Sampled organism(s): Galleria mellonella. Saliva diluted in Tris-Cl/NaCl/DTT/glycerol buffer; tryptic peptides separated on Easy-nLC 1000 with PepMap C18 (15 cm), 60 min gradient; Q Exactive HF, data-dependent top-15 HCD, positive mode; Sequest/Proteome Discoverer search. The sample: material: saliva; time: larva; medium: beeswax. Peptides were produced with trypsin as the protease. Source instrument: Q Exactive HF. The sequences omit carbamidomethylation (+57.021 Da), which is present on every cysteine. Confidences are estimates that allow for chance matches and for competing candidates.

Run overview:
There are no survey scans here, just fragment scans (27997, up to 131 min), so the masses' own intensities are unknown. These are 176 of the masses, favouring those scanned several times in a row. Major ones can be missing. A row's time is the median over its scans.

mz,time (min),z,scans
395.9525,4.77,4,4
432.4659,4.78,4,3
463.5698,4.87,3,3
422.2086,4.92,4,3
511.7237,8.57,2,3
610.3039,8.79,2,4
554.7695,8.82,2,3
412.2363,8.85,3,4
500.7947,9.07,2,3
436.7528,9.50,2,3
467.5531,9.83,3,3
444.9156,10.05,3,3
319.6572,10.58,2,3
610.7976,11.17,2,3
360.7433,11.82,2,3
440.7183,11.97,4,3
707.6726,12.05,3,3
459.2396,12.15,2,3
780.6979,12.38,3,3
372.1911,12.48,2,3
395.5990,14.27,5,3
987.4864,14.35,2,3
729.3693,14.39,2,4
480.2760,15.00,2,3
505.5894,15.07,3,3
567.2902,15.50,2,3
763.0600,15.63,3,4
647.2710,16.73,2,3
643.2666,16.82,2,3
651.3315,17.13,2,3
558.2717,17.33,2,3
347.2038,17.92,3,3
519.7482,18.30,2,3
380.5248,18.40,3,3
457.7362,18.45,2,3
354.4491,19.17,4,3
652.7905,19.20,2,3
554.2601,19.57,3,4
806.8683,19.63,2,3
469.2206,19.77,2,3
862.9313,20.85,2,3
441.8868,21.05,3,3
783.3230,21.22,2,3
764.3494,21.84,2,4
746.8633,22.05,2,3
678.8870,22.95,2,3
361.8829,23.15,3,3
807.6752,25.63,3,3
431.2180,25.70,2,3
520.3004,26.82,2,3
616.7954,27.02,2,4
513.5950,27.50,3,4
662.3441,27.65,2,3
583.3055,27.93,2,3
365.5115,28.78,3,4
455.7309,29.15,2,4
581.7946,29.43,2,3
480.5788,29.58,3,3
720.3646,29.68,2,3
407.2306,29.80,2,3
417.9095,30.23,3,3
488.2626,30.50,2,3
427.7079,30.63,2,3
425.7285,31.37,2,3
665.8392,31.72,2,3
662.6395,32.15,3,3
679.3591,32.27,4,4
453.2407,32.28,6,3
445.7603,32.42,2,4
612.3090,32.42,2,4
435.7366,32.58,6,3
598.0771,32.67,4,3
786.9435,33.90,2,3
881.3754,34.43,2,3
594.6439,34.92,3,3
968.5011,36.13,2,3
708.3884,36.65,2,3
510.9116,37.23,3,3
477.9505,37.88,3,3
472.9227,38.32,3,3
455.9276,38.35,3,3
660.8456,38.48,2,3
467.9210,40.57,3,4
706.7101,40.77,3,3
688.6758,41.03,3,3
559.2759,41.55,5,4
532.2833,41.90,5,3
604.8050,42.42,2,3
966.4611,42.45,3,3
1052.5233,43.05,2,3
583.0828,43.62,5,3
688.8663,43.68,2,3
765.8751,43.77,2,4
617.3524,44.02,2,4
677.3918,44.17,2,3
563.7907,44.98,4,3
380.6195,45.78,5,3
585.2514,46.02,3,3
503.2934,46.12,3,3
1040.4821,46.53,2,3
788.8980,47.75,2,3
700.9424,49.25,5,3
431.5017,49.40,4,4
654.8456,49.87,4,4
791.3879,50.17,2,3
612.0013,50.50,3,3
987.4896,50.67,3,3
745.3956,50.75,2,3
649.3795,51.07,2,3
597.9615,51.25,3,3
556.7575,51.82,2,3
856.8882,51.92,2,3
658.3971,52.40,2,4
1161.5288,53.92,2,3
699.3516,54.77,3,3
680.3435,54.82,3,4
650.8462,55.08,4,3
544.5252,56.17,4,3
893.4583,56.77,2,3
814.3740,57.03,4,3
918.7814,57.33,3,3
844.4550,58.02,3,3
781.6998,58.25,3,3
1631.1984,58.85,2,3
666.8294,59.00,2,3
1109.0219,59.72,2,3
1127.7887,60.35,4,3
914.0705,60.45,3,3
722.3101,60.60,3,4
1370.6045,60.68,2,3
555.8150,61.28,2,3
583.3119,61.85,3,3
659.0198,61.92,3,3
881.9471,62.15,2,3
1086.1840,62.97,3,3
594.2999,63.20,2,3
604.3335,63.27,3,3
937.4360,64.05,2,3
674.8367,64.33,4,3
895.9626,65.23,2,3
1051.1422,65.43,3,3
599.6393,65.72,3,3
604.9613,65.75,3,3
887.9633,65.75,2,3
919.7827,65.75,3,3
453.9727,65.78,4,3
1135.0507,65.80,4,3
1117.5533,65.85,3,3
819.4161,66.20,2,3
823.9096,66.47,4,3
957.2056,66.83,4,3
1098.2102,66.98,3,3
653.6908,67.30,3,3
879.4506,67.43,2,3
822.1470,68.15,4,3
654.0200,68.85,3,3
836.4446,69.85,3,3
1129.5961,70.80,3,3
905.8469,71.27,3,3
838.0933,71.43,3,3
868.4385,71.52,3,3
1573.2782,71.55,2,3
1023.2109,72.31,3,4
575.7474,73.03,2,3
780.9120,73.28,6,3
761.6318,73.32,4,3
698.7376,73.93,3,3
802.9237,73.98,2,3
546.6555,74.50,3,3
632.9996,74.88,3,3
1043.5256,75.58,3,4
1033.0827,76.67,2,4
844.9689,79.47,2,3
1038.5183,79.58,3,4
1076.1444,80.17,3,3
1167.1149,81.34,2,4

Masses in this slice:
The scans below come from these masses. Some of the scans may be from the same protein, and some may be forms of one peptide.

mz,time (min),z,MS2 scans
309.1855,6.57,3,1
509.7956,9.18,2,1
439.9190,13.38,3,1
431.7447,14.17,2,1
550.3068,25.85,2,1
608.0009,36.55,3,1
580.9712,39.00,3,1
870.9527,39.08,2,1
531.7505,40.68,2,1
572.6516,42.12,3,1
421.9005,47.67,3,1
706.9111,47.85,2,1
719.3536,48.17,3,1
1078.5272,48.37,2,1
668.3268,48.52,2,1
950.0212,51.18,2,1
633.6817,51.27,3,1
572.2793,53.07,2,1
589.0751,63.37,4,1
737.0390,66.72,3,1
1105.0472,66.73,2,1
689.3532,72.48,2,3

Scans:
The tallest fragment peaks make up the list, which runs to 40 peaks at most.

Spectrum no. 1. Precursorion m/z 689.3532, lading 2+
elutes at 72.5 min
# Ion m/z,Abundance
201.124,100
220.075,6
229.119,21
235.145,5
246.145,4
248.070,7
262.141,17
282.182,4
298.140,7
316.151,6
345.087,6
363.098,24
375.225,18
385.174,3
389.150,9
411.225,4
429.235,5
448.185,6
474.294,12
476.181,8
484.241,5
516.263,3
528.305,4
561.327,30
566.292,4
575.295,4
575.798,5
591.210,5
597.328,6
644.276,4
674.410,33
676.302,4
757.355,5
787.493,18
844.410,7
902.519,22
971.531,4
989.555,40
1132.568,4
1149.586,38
Proposed peptide: DICSDILSVLDK (0.99)
Protein: 14-3-3 protein epsilon (LOC113515855, A0A6J3BW14)
Annotation: 201.12: a2, 220.08: internal CS-CO, 229.12: b2, 248.07: internal CS, 262.14: y2, 298.14: internal SDI-H2O, 316.15: internal SDI, 345.09: internal CSD-H2O, 363.10: internal CSD, 375.23: y3, 389.15: b3, 429.24: internal SDIL, 448.19: a4, 474.29: y4, 476.18: b4, 561.33: y5, 566.29: y10-H2O++, 575.30: y10++, 575.80: y10++ isotope, 591.21: b5, 674.41: y6, 787.49: y7, 902.52: y8, 989.56: y9, 1132.57: y10-NH3, 1149.59: y10

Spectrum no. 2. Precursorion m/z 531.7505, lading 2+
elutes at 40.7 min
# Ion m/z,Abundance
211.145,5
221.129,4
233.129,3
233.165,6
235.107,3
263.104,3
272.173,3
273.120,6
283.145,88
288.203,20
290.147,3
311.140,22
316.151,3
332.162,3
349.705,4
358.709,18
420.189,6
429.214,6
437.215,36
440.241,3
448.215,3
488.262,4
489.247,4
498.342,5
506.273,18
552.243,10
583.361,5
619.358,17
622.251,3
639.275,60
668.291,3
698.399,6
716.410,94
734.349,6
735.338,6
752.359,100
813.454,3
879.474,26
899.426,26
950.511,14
Proposed peptide: YFLSDFDR (0.99)
Protein: Putative hydroxypyruvate isomerase (LOC113520364, A0A6J1WYK7)
Annotation: 235.11: internal DF-CO, 263.10: internal DF, 273.12: y2-NH3, 283.15: a2, 290.15: y2, 311.14: b2, 316.15: internal LSD, 420.19: y3-NH3, 437.22: y3, 552.24: y4, 622.25: y5-NH3, 639.28: y5, 734.35: y6-H2O, 735.34: y6-NH3, 752.36: y6, 899.43: y7

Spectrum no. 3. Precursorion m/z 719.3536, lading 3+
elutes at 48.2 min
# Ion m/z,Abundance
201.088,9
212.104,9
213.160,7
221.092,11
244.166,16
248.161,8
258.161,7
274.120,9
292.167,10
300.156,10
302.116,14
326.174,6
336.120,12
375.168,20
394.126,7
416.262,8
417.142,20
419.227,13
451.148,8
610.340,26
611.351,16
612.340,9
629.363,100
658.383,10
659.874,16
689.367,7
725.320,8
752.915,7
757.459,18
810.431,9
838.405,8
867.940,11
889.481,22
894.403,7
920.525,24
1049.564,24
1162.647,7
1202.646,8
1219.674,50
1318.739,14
Proposed peptide: EAGYDDWVGLEYKPLGNTK isolated at M+1 (0.99)
Protein: Putative hydroxypyruvate isomerase (LOC113520364, A0A6J1WYK7)
Annotation: 201.09: b2, 221.09: internal GY, 248.16: y2, 274.12: internal DW-CO, 292.17: internal YK, 300.16: internal GLE, 302.12: internal DW, 336.12: internal GYD, 394.13: internal YDD, 417.14: internal DDW, 419.23: y4, 451.15: internal GYDD, 610.34: y11++, 611.35: y6-H2O, 612.34: y6-NH3, 629.36: y6, 659.87: y12++, 752.92: y13++, 757.46: y7, 810.43: y14++, 867.94: y15++, 920.53: y8, 1049.56: y9, 1162.65: y10, 1202.65: y11-NH3, 1219.67: y11, 1318.74: y12

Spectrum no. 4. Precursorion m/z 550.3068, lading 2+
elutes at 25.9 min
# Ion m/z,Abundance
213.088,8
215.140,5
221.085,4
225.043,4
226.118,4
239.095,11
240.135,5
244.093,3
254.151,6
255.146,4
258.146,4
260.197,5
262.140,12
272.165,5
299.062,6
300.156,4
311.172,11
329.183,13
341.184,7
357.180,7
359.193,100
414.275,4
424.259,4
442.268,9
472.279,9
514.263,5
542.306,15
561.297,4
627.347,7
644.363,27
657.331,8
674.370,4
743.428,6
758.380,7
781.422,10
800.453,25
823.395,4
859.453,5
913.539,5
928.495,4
Proposed peptide: GELGVTAIPDK (0.99)
Protein: Putative hydroxypyruvate isomerase (LOC113520364, A0A6J1WYK7)
Annotation: 213.09: internal PD, 240.14: internal GVT-H2O, 258.15: internal GVT, 262.14: y2, 300.16: b3, 329.18: a4, 341.18: y3-H2O, 357.18: b4, 359.19: y3, 472.28: y4, 644.36: y6, 743.43: y7, 800.45: y8, 913.54: y9
Likely interfering peptide: KGAQEIPGLTDGNVPR, 3+, precursor 551.30. Ions: 514.26: b5, 542.31: y5, 627.35: b6, 657.33: y6, 758.38: y7, 781.42: b8

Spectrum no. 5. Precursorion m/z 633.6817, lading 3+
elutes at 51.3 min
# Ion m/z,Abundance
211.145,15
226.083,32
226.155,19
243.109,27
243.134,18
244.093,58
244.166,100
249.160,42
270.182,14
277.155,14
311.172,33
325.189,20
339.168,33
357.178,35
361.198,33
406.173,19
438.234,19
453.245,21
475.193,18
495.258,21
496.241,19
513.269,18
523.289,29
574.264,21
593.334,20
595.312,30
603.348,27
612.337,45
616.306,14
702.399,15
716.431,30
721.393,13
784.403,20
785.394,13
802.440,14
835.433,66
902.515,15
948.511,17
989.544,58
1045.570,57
Proposed peptide: ENIVGVIEPINQYSVPK (0.99)
Protein: Putative hydroxypyruvate isomerase (LOC113520364, A0A6J1WYK7)
Annotation: 211.15: internal PI, 226.08: b2-H2O, 226.16: y2-H2O, 243.11: internal NQ, 243.13: internal IE, 244.09: b2, 244.17: y2, 270.18: internal IVG, 325.19: internal PIN, 339.17: b3-H2O, 357.18: b3, 361.20: y6++, 406.17: internal NQY, 438.23: b4-H2O, 453.25: internal PINQ, 495.26: b5-H2O, 496.24: b5-NH3, 513.27: b5, 523.29: y9++, 593.33: y5, 595.31: b6-NH3, 612.34: b6, 616.31: internal PINQY, 721.39: y6, 835.43: y7, 948.51: y8, 1045.57: y9
Likely interfering peptide: YLSWIVETVR, 2+, precursor 633.35. Ions: 277.16: b2, 603.35: y5, 716.43: y6, 902.52: y7, 989.54: y8

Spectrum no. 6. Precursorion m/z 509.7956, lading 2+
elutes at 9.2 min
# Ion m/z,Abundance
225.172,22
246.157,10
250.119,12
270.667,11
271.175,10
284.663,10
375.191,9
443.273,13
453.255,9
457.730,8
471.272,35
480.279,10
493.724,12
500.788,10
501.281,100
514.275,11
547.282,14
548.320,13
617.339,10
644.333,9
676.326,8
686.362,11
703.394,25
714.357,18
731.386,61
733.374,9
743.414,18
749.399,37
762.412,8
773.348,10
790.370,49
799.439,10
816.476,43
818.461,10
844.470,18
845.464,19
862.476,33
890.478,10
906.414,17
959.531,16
Proposed peptide: RINSPYIR (0.95)
Protein: Putative hydroxypyruvate isomerase (LOC113520364, A0A6J1WYK7)
Annotation: 271.18: y2-NH3, 284.66: b5++, 443.27: a4, 453.26: b4-H2O, 471.27: b4, 500.79: precursor-H2O++, 501.28: precursor-NH3++, 548.32: y4, 617.34: y5-H2O, 703.39: a6, 714.36: b6-NH3, 731.39: b6, 749.40: y6, 816.48: a7, 844.47: b7, 845.46: y7-NH3, 862.48: y7

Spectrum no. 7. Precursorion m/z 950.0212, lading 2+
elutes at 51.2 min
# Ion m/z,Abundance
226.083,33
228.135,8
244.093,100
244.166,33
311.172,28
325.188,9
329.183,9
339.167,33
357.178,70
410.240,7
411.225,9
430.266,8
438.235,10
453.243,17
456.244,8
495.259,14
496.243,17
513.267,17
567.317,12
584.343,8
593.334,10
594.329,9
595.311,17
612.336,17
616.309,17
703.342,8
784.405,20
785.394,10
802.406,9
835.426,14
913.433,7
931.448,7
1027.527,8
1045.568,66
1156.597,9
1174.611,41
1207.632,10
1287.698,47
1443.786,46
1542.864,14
The same neutral mass as scan 5, in a different charge state and at about the same time. Shared peaks include that scan's b2, b3, b5, b6, y2, y5, y7 and y9.
Proposed peptide: ENIVGVIEPINQYSVPK (0.99)
Protein: Putative hydroxypyruvate isomerase (LOC113520364, A0A6J1WYK7)
Annotation: 226.08: b2-H2O, 228.14: internal NI, 244.09: b2, 244.17: y2, 325.19: internal PIN, 329.18: a3, 339.17: b3-H2O, 357.18: b3, 430.27: y4, 438.24: b4-H2O, 453.24: internal PINQ, 456.24: b4, 495.26: b5-H2O, 496.24: b5-NH3, 513.27: b5, 584.34: a6, 593.33: y5, 594.33: b6-H2O, 595.31: b6-NH3, 612.34: b6, 616.31: internal PINQY, 703.34: internal PINQYS, 835.43: y7, 1045.57: y9, 1156.60: y10-H2O, 1174.61: y10, 1287.70: y11, 1443.79: y13, 1542.86: y14

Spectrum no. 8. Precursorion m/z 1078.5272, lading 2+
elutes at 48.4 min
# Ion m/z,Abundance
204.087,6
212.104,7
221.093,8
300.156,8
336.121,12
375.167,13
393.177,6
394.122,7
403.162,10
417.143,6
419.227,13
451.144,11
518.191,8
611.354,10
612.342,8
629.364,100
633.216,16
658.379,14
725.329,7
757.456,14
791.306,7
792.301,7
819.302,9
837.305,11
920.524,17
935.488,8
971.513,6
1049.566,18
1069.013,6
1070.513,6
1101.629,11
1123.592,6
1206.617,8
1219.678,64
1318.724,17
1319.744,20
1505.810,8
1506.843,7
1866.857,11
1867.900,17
Proposed peptide: EAGYDDWVGLEYKPLGNTK isolated at M+1 (0.90)
Protein: Putative hydroxypyruvate isomerase (LOC113520364, A0A6J1WYK7)
Annotation: 221.09: internal GY, 300.16: internal GLE, 336.12: internal GYD, 403.16: b4-H2O, 417.14: internal DDW, 419.23: y4, 451.14: internal GYDD, 518.19: b5-H2O, 611.35: y6-H2O, 612.34: y6-NH3, 629.36: y6, 633.22: b6-H2O, 757.46: y7, 819.30: b7-H2O, 837.31: b7, 920.52: y8, 1049.57: y9, 1069.01: precursor-H2O++, 1219.68: y11, 1318.72: y12

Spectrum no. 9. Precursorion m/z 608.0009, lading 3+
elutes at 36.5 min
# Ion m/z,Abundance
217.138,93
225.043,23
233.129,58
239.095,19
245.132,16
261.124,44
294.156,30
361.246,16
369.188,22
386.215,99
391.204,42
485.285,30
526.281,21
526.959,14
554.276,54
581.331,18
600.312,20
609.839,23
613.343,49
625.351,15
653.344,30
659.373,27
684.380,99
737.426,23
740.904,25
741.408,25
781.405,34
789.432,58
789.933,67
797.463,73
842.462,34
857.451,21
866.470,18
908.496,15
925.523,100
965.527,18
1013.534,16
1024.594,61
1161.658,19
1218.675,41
Proposed peptide: LMPYVGHVQIAQVPNR (0.99)
Protein: Putative hydroxypyruvate isomerase (LOC113520364, A0A6J1WYK7)
Annotation: 217.14: a2, 233.13: internal PY-CO, 245.13: b2, 261.12: internal PY, 294.16: internal VGH, 369.19: y3-NH3, 386.22: y3, 485.29: y4, 554.28: internal PYVGH, 581.33: y10++, 609.84: y11++, 613.34: y5, 653.34: internal PYVGHV, 659.37: y12++, 684.38: y6, 740.90: y13++, 741.41: y13++ isotope, 789.43: y14++, 789.93: y14++ isotope, 797.46: y7, 908.50: y8-NH3, 925.52: y8, 1024.59: y9, 1161.66: y10, 1218.68: y11

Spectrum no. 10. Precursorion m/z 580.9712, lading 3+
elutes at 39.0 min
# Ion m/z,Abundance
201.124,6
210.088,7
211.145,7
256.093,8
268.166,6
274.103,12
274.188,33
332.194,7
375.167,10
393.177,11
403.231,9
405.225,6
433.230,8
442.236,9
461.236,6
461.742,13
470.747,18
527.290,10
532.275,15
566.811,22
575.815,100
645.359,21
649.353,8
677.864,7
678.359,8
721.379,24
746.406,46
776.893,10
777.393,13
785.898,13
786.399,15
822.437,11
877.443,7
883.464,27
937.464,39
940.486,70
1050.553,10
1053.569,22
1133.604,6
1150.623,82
Proposed peptide: AVESGFPLGHTLEEVR (0.99)
Protein: Putative hydroxypyruvate isomerase (LOC113520364, A0A6J1WYK7)
Annotation: 211.15: internal PL, 256.09: internal ESG-H2O, 268.17: internal PLG, 274.10: internal ESG, 274.19: y2, 403.23: y3, 405.23: internal PLGH, 433.23: y7-H2O++, 442.24: y7++, 461.74: y8-H2O++, 470.75: y8++, 527.29: y9++, 532.28: y4, 566.81: y10-H2O++, 575.82: y10++, 645.36: y5, 649.35: y11++, 677.86: y12++, 678.36: y12++ isotope, 721.38: y13++, 746.41: y6, 776.89: y14-H2O++, 777.39: y14-H2O++ isotope, 785.90: y14++, 786.40: y14++ isotope, 883.46: y7, 940.49: y8, 1053.57: y9, 1133.60: y10-NH3, 1150.62: y10

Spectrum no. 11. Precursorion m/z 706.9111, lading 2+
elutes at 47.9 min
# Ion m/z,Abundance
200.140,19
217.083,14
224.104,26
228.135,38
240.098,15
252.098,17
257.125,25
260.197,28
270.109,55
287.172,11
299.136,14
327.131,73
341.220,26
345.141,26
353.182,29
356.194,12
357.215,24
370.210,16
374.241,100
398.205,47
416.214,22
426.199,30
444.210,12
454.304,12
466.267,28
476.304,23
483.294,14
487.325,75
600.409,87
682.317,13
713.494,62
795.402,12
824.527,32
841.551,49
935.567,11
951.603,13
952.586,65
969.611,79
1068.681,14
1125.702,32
Proposed peptide: ESAGVQQILINLK (0.99)
Protein: Putative hydroxypyruvate isomerase (LOC113520364, A0A6J1WYK7)
Annotation: 200.14: internal VQ-CO, 217.08: b2, 228.14: internal VQ, 257.13: internal QQ, 260.20: y2, 270.11: b3-H2O, 327.13: b4-H2O, 341.22: internal LIN, 345.14: b4, 356.19: internal VQQ, 357.22: y3-NH3, 370.21: internal QQI, 374.24: y3, 416.21: a5, 426.20: b5-H2O, 444.21: b5, 454.30: internal ILIN, 483.29: internal QQIL, 487.33: y4, 600.41: y5, 682.32: b7-H2O, 713.49: y6, 795.40: b8-H2O, 824.53: y7-NH3, 841.55: y7, 952.59: y8-NH3, 969.61: y8, 1068.68: y9, 1125.70: y10

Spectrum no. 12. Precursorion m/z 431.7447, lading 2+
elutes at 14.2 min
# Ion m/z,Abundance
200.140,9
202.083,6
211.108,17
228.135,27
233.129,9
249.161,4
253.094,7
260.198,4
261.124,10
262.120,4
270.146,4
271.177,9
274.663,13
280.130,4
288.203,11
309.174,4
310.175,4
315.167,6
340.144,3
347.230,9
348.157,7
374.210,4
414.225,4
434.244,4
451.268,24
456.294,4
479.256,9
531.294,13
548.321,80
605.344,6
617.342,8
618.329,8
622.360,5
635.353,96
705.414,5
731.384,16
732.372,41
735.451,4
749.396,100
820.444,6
Compared with scan 6, the neutral mass is about 156.10 Da lighter. The peaks in common include scan 6's y4 and y6. Shifted by that mass: that scan's b4 to 315.17 (b3 here).
Proposed peptide: INSPYIR (0.95)
Protein: Putative hydroxypyruvate isomerase (LOC113520364, A0A6J1WYK7)
Annotation: 200.14: a2, 202.08: internal NS, 211.11: b2-NH3, 228.14: b2, 233.13: internal PY-CO, 261.12: internal PY, 271.18: y2-NH3, 274.66: y4++, 288.20: y2, 309.17: y5-H2O++, 315.17: b3, 348.16: internal SPY, 374.21: internal PYI, 434.24: y3-NH3, 451.27: y3, 531.29: y4-NH3, 548.32: y4, 617.34: y5-H2O, 618.33: y5-NH3, 635.35: y5, 731.38: y6-H2O, 732.37: y6-NH3, 749.40: y6

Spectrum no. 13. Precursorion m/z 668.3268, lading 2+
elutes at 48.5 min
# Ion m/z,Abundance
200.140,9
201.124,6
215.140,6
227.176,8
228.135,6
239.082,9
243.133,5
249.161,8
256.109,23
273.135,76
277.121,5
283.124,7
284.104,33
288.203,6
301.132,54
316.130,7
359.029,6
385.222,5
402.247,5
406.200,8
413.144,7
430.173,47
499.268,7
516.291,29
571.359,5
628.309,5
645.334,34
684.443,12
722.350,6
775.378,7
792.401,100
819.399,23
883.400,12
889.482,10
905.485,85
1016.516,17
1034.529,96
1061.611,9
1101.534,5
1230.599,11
Proposed peptide: NWEIFENNLR isolated at M+1 (0.90)
Protein: Putative hydroxypyruvate isomerase (LOC113520364, A0A6J1WYK7)
Annotation: 200.14: internal NL-CO, 215.14: internal EI-CO, 228.14: internal NL, 243.13: internal EI, 273.14: a2, 277.12: internal FE, 284.10: b2-NH3, 288.20: y2, 301.13: b2, 316.13: internal WE, 385.22: y3-NH3, 402.25: y3, 413.14: b3-NH3, 430.17: b3, 499.27: y4-NH3, 516.29: y4, 628.31: y5-NH3, 645.33: y5, 775.38: y6-NH3, 792.40: y6, 905.49: y7, 1016.52: y8-H2O, 1034.53: y8

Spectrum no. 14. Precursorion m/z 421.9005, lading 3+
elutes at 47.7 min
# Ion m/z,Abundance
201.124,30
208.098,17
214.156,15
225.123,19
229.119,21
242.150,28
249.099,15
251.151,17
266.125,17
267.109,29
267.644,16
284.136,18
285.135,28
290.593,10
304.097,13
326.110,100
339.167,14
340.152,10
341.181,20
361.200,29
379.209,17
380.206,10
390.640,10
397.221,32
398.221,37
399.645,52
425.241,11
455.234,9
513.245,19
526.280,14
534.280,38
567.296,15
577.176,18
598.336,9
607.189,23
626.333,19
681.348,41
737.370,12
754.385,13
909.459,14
Proposed peptide: LQLDIFHLQH (0.99)
Protein: Putative hydroxypyruvate isomerase (LOC113520364, A0A6J1WYK7)
Annotation: 214.16: a2, 225.12: b2-NH3, 242.15: b2, 266.13: y2-H2O, 267.11: y2-NH3, 267.64: y4++, 284.14: y2, 341.18: y5++, 379.21: y3-H2O, 397.22: y3, 398.22: internal IFH, 455.23: y7++, 513.25: internal DIFH, 526.28: internal FHLQ, 534.28: y4, 567.30: y9-NH3++, 681.35: y5, 909.46: y7

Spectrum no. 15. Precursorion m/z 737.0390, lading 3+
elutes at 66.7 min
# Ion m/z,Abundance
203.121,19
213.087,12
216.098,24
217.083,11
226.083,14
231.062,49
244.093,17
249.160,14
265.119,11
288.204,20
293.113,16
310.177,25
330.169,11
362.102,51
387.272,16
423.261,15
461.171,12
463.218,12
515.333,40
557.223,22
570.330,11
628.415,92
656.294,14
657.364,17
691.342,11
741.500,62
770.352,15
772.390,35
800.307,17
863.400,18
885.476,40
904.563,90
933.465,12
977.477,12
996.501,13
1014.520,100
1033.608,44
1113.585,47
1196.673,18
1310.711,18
Proposed peptide: NEPDSAGEVNYEYILQVIR (0.90)
Protein: Putative hydroxypyruvate isomerase (LOC113520364, A0A6J1WYK7)
Annotation: 213.09: internal PD, 216.10: a2, 226.08: b2-H2O, 244.09: b2, 265.12: internal YE-CO, 288.20: y2, 293.11: internal YE, 387.27: y3, 515.33: y4, 557.22: internal PDSAGE, 628.42: y5, 741.50: y6, 800.31: b8, 904.56: y7, 1033.61: y8, 1196.67: y9, 1310.71: y10

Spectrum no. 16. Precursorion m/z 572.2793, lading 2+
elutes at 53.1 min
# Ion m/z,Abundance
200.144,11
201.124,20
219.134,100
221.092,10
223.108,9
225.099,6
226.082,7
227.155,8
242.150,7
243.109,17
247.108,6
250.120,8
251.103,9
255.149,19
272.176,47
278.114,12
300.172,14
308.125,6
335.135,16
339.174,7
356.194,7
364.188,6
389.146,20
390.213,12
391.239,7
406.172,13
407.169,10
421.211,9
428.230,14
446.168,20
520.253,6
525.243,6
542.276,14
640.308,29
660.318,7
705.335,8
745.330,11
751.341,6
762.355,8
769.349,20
Proposed peptide: WIQNYGYSL (0.99)
Protein: Putative hydroxypyruvate isomerase (LOC113520364, A0A6J1WYK7)
Annotation: 201.12: y2-H2O, 219.13: y2, 221.09: internal YG, 223.11: internal YS-CO, 242.15: internal IQ, 243.11: internal QN, 250.12: internal NY-CO, 251.10: internal YS, 272.18: a2, 278.11: internal NY, 300.17: b2, 308.13: internal GYS, 335.14: internal NYG, 356.19: internal IQN, 364.19: y3-H2O, 406.17: internal QNY, 421.21: y4-H2O, 428.23: b3, 525.24: b4-NH3, 542.28: b4, 705.34: b5, 745.33: b6-NH3, 762.36: b6

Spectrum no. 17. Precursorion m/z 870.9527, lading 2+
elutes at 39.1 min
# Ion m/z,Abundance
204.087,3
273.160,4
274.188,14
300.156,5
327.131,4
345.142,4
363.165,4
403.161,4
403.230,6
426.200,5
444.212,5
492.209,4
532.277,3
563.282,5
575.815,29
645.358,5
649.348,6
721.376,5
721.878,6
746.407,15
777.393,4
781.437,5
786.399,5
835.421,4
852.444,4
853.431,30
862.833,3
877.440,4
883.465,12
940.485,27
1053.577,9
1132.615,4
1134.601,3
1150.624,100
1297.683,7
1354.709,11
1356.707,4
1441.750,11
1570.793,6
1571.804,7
Same neutral mass as scan 10, in a different charge state and at about the same time. The peaks in common include scan 10's y6, y7, y8, y9, y10, y10++, y11++ and y13++.
Proposed peptide: AVESGFPLGHTLEEVR (0.99)
Protein: Putative hydroxypyruvate isomerase (LOC113520364, A0A6J1WYK7)
Annotation: 274.19: y2, 300.16: b3, 403.23: y3, 426.20: b5-H2O, 444.21: b5, 532.28: y4, 575.82: y10++, 645.36: y5, 649.35: y11++, 721.38: y13++, 721.88: y13++ isotope, 746.41: y6, 777.39: y14-NH3++, 883.47: y7, 940.49: y8, 1053.58: y9, 1132.62: y10-H2O, 1150.62: y10, 1297.68: y11, 1354.71: y12, 1441.75: y13, 1570.79: y14, 1571.80: y14 isotope

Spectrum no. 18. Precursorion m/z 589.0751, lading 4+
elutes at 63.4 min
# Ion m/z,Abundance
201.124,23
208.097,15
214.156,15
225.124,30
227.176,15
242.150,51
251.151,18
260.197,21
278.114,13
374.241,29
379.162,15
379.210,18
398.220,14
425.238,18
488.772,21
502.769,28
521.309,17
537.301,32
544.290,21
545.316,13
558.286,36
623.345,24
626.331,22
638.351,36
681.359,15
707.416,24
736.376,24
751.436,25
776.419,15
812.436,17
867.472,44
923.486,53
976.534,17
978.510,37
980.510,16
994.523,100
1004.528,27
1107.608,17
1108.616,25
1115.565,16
Proposed peptide: LQLDIFHLQHIAGDLTYNIK isolated at M+1 (0.99)
Protein: Putative hydroxypyruvate isomerase (LOC113520364, A0A6J1WYK7)
Annotation: 214.16: a2, 225.12: b2-NH3, 242.15: b2, 251.15: internal HL, 260.20: y2, 278.11: internal YN, 374.24: y3, 379.16: internal TYN, 379.21: internal HLQ, 398.22: internal IFH, 425.24: b7-H2O++, 537.30: y4, 623.35: b10++, 638.35: y5, 751.44: y6, 867.47: b7, 923.49: y8, 994.52: y9, 1107.61: y10, 1108.62: b9

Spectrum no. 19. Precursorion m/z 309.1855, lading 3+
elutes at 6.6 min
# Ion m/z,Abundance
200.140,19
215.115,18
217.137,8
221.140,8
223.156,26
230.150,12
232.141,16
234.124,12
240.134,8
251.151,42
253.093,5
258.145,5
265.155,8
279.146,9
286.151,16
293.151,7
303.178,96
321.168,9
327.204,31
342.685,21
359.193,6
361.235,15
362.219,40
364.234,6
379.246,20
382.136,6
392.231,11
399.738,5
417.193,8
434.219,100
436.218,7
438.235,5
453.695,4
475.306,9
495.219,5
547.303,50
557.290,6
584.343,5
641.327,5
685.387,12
Proposed peptide: KLHIMAGR (0.99)
Protein: Putative hydroxypyruvate isomerase (LOC113520364, A0A6J1WYK7)
Annotation: 215.12: y2-NH3, 223.16: internal LH-CO, 232.14: y2, 251.15: internal LH, 286.15: y3-NH3, 303.18: y3, 342.69: y6++, 361.24: b3-H2O, 362.22: b3-NH3, 364.23: internal LHI, 379.25: b3, 417.19: y4-NH3, 434.22: y4, 475.31: b4-NH3, 547.30: y5

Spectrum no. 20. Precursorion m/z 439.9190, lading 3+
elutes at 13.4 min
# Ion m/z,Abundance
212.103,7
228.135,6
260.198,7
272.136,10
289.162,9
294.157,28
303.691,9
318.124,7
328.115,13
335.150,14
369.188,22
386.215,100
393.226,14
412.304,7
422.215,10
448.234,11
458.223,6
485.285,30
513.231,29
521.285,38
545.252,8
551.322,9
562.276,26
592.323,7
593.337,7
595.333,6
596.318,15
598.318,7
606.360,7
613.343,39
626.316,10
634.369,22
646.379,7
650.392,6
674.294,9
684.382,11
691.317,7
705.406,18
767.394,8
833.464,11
Compared with scan 9, this peptide measures about 504.25 Da lighter. Shared peaks include that scan's y3, y4, y5 and y6.
Proposed peptide: VGHVQIAQVPNR (0.99)
Protein: Putative hydroxypyruvate isomerase (LOC113520364, A0A6J1WYK7)
Annotation: 212.10: internal PN, 228.14: internal VQ, 272.14: y2-NH3, 289.16: y2, 294.16: b3, 369.19: y3-NH3, 386.22: y3, 393.23: b4, 422.22: internal GHVQ, 485.29: y4, 521.29: b5, 596.32: y5-NH3, 613.34: y5, 634.37: b6, 684.38: y6, 705.41: b7, 833.46: b8

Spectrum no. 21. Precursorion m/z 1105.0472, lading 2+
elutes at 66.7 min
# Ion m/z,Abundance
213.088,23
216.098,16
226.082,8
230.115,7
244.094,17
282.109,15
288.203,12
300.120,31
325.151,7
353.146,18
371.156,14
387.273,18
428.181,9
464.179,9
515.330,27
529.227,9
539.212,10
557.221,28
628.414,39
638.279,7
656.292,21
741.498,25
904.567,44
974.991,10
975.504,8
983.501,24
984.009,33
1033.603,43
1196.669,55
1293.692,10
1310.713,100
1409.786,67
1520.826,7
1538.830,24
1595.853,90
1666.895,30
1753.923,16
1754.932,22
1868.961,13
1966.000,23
Same neutral mass as scan 15, in a different charge state and at about the same time. Shared peaks include scan 15's y3, y4, y5, y6, y7, y8, y9 and y10.
Proposed peptide: NEPDSAGEVNYEYILQVIR (0.99)
Protein: Putative hydroxypyruvate isomerase (LOC113520364, A0A6J1WYK7)
Annotation: 213.09: internal PD, 216.10: a2, 226.08: b2-H2O, 244.09: b2, 282.11: internal PDS-H2O, 288.20: y2, 300.12: internal PDS, 371.16: internal PDSA, 387.27: y3, 428.18: internal PDSAG, 515.33: y4, 557.22: internal PDSAGE, 628.41: y5, 741.50: y6, 904.57: y7, 974.99: y17-NH3++, 983.50: y17++, 984.01: y17++ isotope, 1033.60: y8, 1196.67: y9, 1293.69: y10-NH3, 1310.71: y10, 1409.79: y11, 1520.83: y12-H2O, 1538.83: y12, 1595.85: y13, 1666.90: y14, 1753.92: y15, 1754.93: y15 isotope, 1868.96: y16, 1966.00: y17

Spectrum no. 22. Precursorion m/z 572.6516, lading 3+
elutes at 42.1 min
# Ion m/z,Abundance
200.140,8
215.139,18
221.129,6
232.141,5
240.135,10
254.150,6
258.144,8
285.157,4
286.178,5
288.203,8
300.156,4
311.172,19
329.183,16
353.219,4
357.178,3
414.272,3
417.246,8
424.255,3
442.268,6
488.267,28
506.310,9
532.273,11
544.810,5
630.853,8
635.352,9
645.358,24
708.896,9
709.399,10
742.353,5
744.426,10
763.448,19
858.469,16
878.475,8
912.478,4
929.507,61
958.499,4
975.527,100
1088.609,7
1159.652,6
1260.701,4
Against scan 4, this peptide measures about 616.33 Da heavier. Shared peaks include that scan's b3 and b4. Moved by the same mass: that scan's y2 to 878.48 (y7 here), y3 to 975.53 (y8 here), y4 to 1088.61 (y9 here), y6 to 1260.70 (y11 here).
Proposed peptide: GELGVTAIPDKEAIFR (0.99)
Protein: Putative hydroxypyruvate isomerase (LOC113520364, A0A6J1WYK7)
Annotation: 240.14: internal KE-H2O, 258.14: internal KE, 300.16: b3, 329.18: a4, 357.18: b4, 442.27: internal KEAI, 488.27: y8++, 506.31: y4, 544.81: y9++, 630.85: y11++, 635.35: y5, 708.90: y13++, 709.40: y13++ isotope, 763.45: y6, 878.48: y7, 958.50: y8-NH3, 975.53: y8, 1088.61: y9, 1159.65: y10, 1260.70: y11
Likely interfering peptide: TIANVIDEIR, 2+, precursor 572.32. Ions: 215.14: b2, 286.18: b3, 288.20: y2, 417.25: y3, 532.27: y4, 645.36: y5, 744.43: y6, 858.47: y7, 929.51: y8

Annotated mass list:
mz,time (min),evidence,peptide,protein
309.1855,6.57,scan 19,KLHIMAGR,Putative hydroxypyruvate isomerase (A0A6J1WYK7)
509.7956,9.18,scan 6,RINSPYIR,Putative hydroxypyruvate isomerase (A0A6J1WYK7)
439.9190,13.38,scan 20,VGHVQIAQVPNR,Putative hydroxypyruvate isomerase (A0A6J1WYK7)
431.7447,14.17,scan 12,INSPYIR,Putative hydroxypyruvate isomerase (A0A6J1WYK7)
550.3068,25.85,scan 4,GELGVTAIPDK,Putative hydroxypyruvate isomerase (A0A6J1WYK7)
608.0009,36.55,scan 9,LMPYVGHVQIAQVPNR,Putative hydroxypyruvate isomerase (A0A6J1WYK7)
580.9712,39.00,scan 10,AVESGFPLGHTLEEVR,Putative hydroxypyruvate isomerase (A0A6J1WYK7)
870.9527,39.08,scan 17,AVESGFPLGHTLEEVR,Putative hydroxypyruvate isomerase (A0A6J1WYK7)
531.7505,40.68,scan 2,YFLSDFDR,Putative hydroxypyruvate isomerase (A0A6J1WYK7)
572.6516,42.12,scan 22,GELGVTAIPDKEAIFR,Putative hydroxypyruvate isomerase (A0A6J1WYK7)
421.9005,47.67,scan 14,LQLDIFHLQH,Putative hydroxypyruvate isomerase (A0A6J1WYK7)
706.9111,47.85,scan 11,ESAGVQQILINLK,Putative hydroxypyruvate isomerase (A0A6J1WYK7)
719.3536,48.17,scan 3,EAGYDDWVGLEYKPLGNTK isolated at M+1,Putative hydroxypyruvate isomerase (A0A6J1WYK7)
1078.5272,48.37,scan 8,EAGYDDWVGLEYKPLGNTK isolated at M+1,Putative hydroxypyruvate isomerase (A0A6J1WYK7)
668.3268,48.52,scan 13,NWEIFENNLR isolated at M+1,Putative hydroxypyruvate isomerase (A0A6J1WYK7)
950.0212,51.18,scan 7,ENIVGVIEPINQYSVPK,Putative hydroxypyruvate isomerase (A0A6J1WYK7)
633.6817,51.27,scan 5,ENIVGVIEPINQYSVPK,Putative hydroxypyruvate isomerase (A0A6J1WYK7)
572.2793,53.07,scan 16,WIQNYGYSL,Putative hydroxypyruvate isomerase (A0A6J1WYK7)
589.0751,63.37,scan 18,LQLDIFHLQHIAGDLTYNIK isolated at M+1,Putative hydroxypyruvate isomerase (A0A6J1WYK7)
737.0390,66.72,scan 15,NEPDSAGEVNYEYILQVIR,Putative hydroxypyruvate isomerase (A0A6J1WYK7)
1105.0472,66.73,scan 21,NEPDSAGEVNYEYILQVIR,Putative hydroxypyruvate isomerase (A0A6J1WYK7)
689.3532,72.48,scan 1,DICSDILSVLDK,14-3-3 protein epsilon (A0A6J3BW14)

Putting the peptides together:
- Scans 2, 3, 4, 5, 6, 7, 8, 9, 10, 11, 12, 13, 14, 15, 16, 17, 18, 19, 20, 21 and 22: 17 peptides of Putative hydroxypyruvate isomerase (LOC113520364, A0A6J1WYK7). These scans cover residues 47-62, 66-78, 85-100, 117-124, 132-141, 150-174, 181-208, 210-263 and 268-276 of its 276 residues.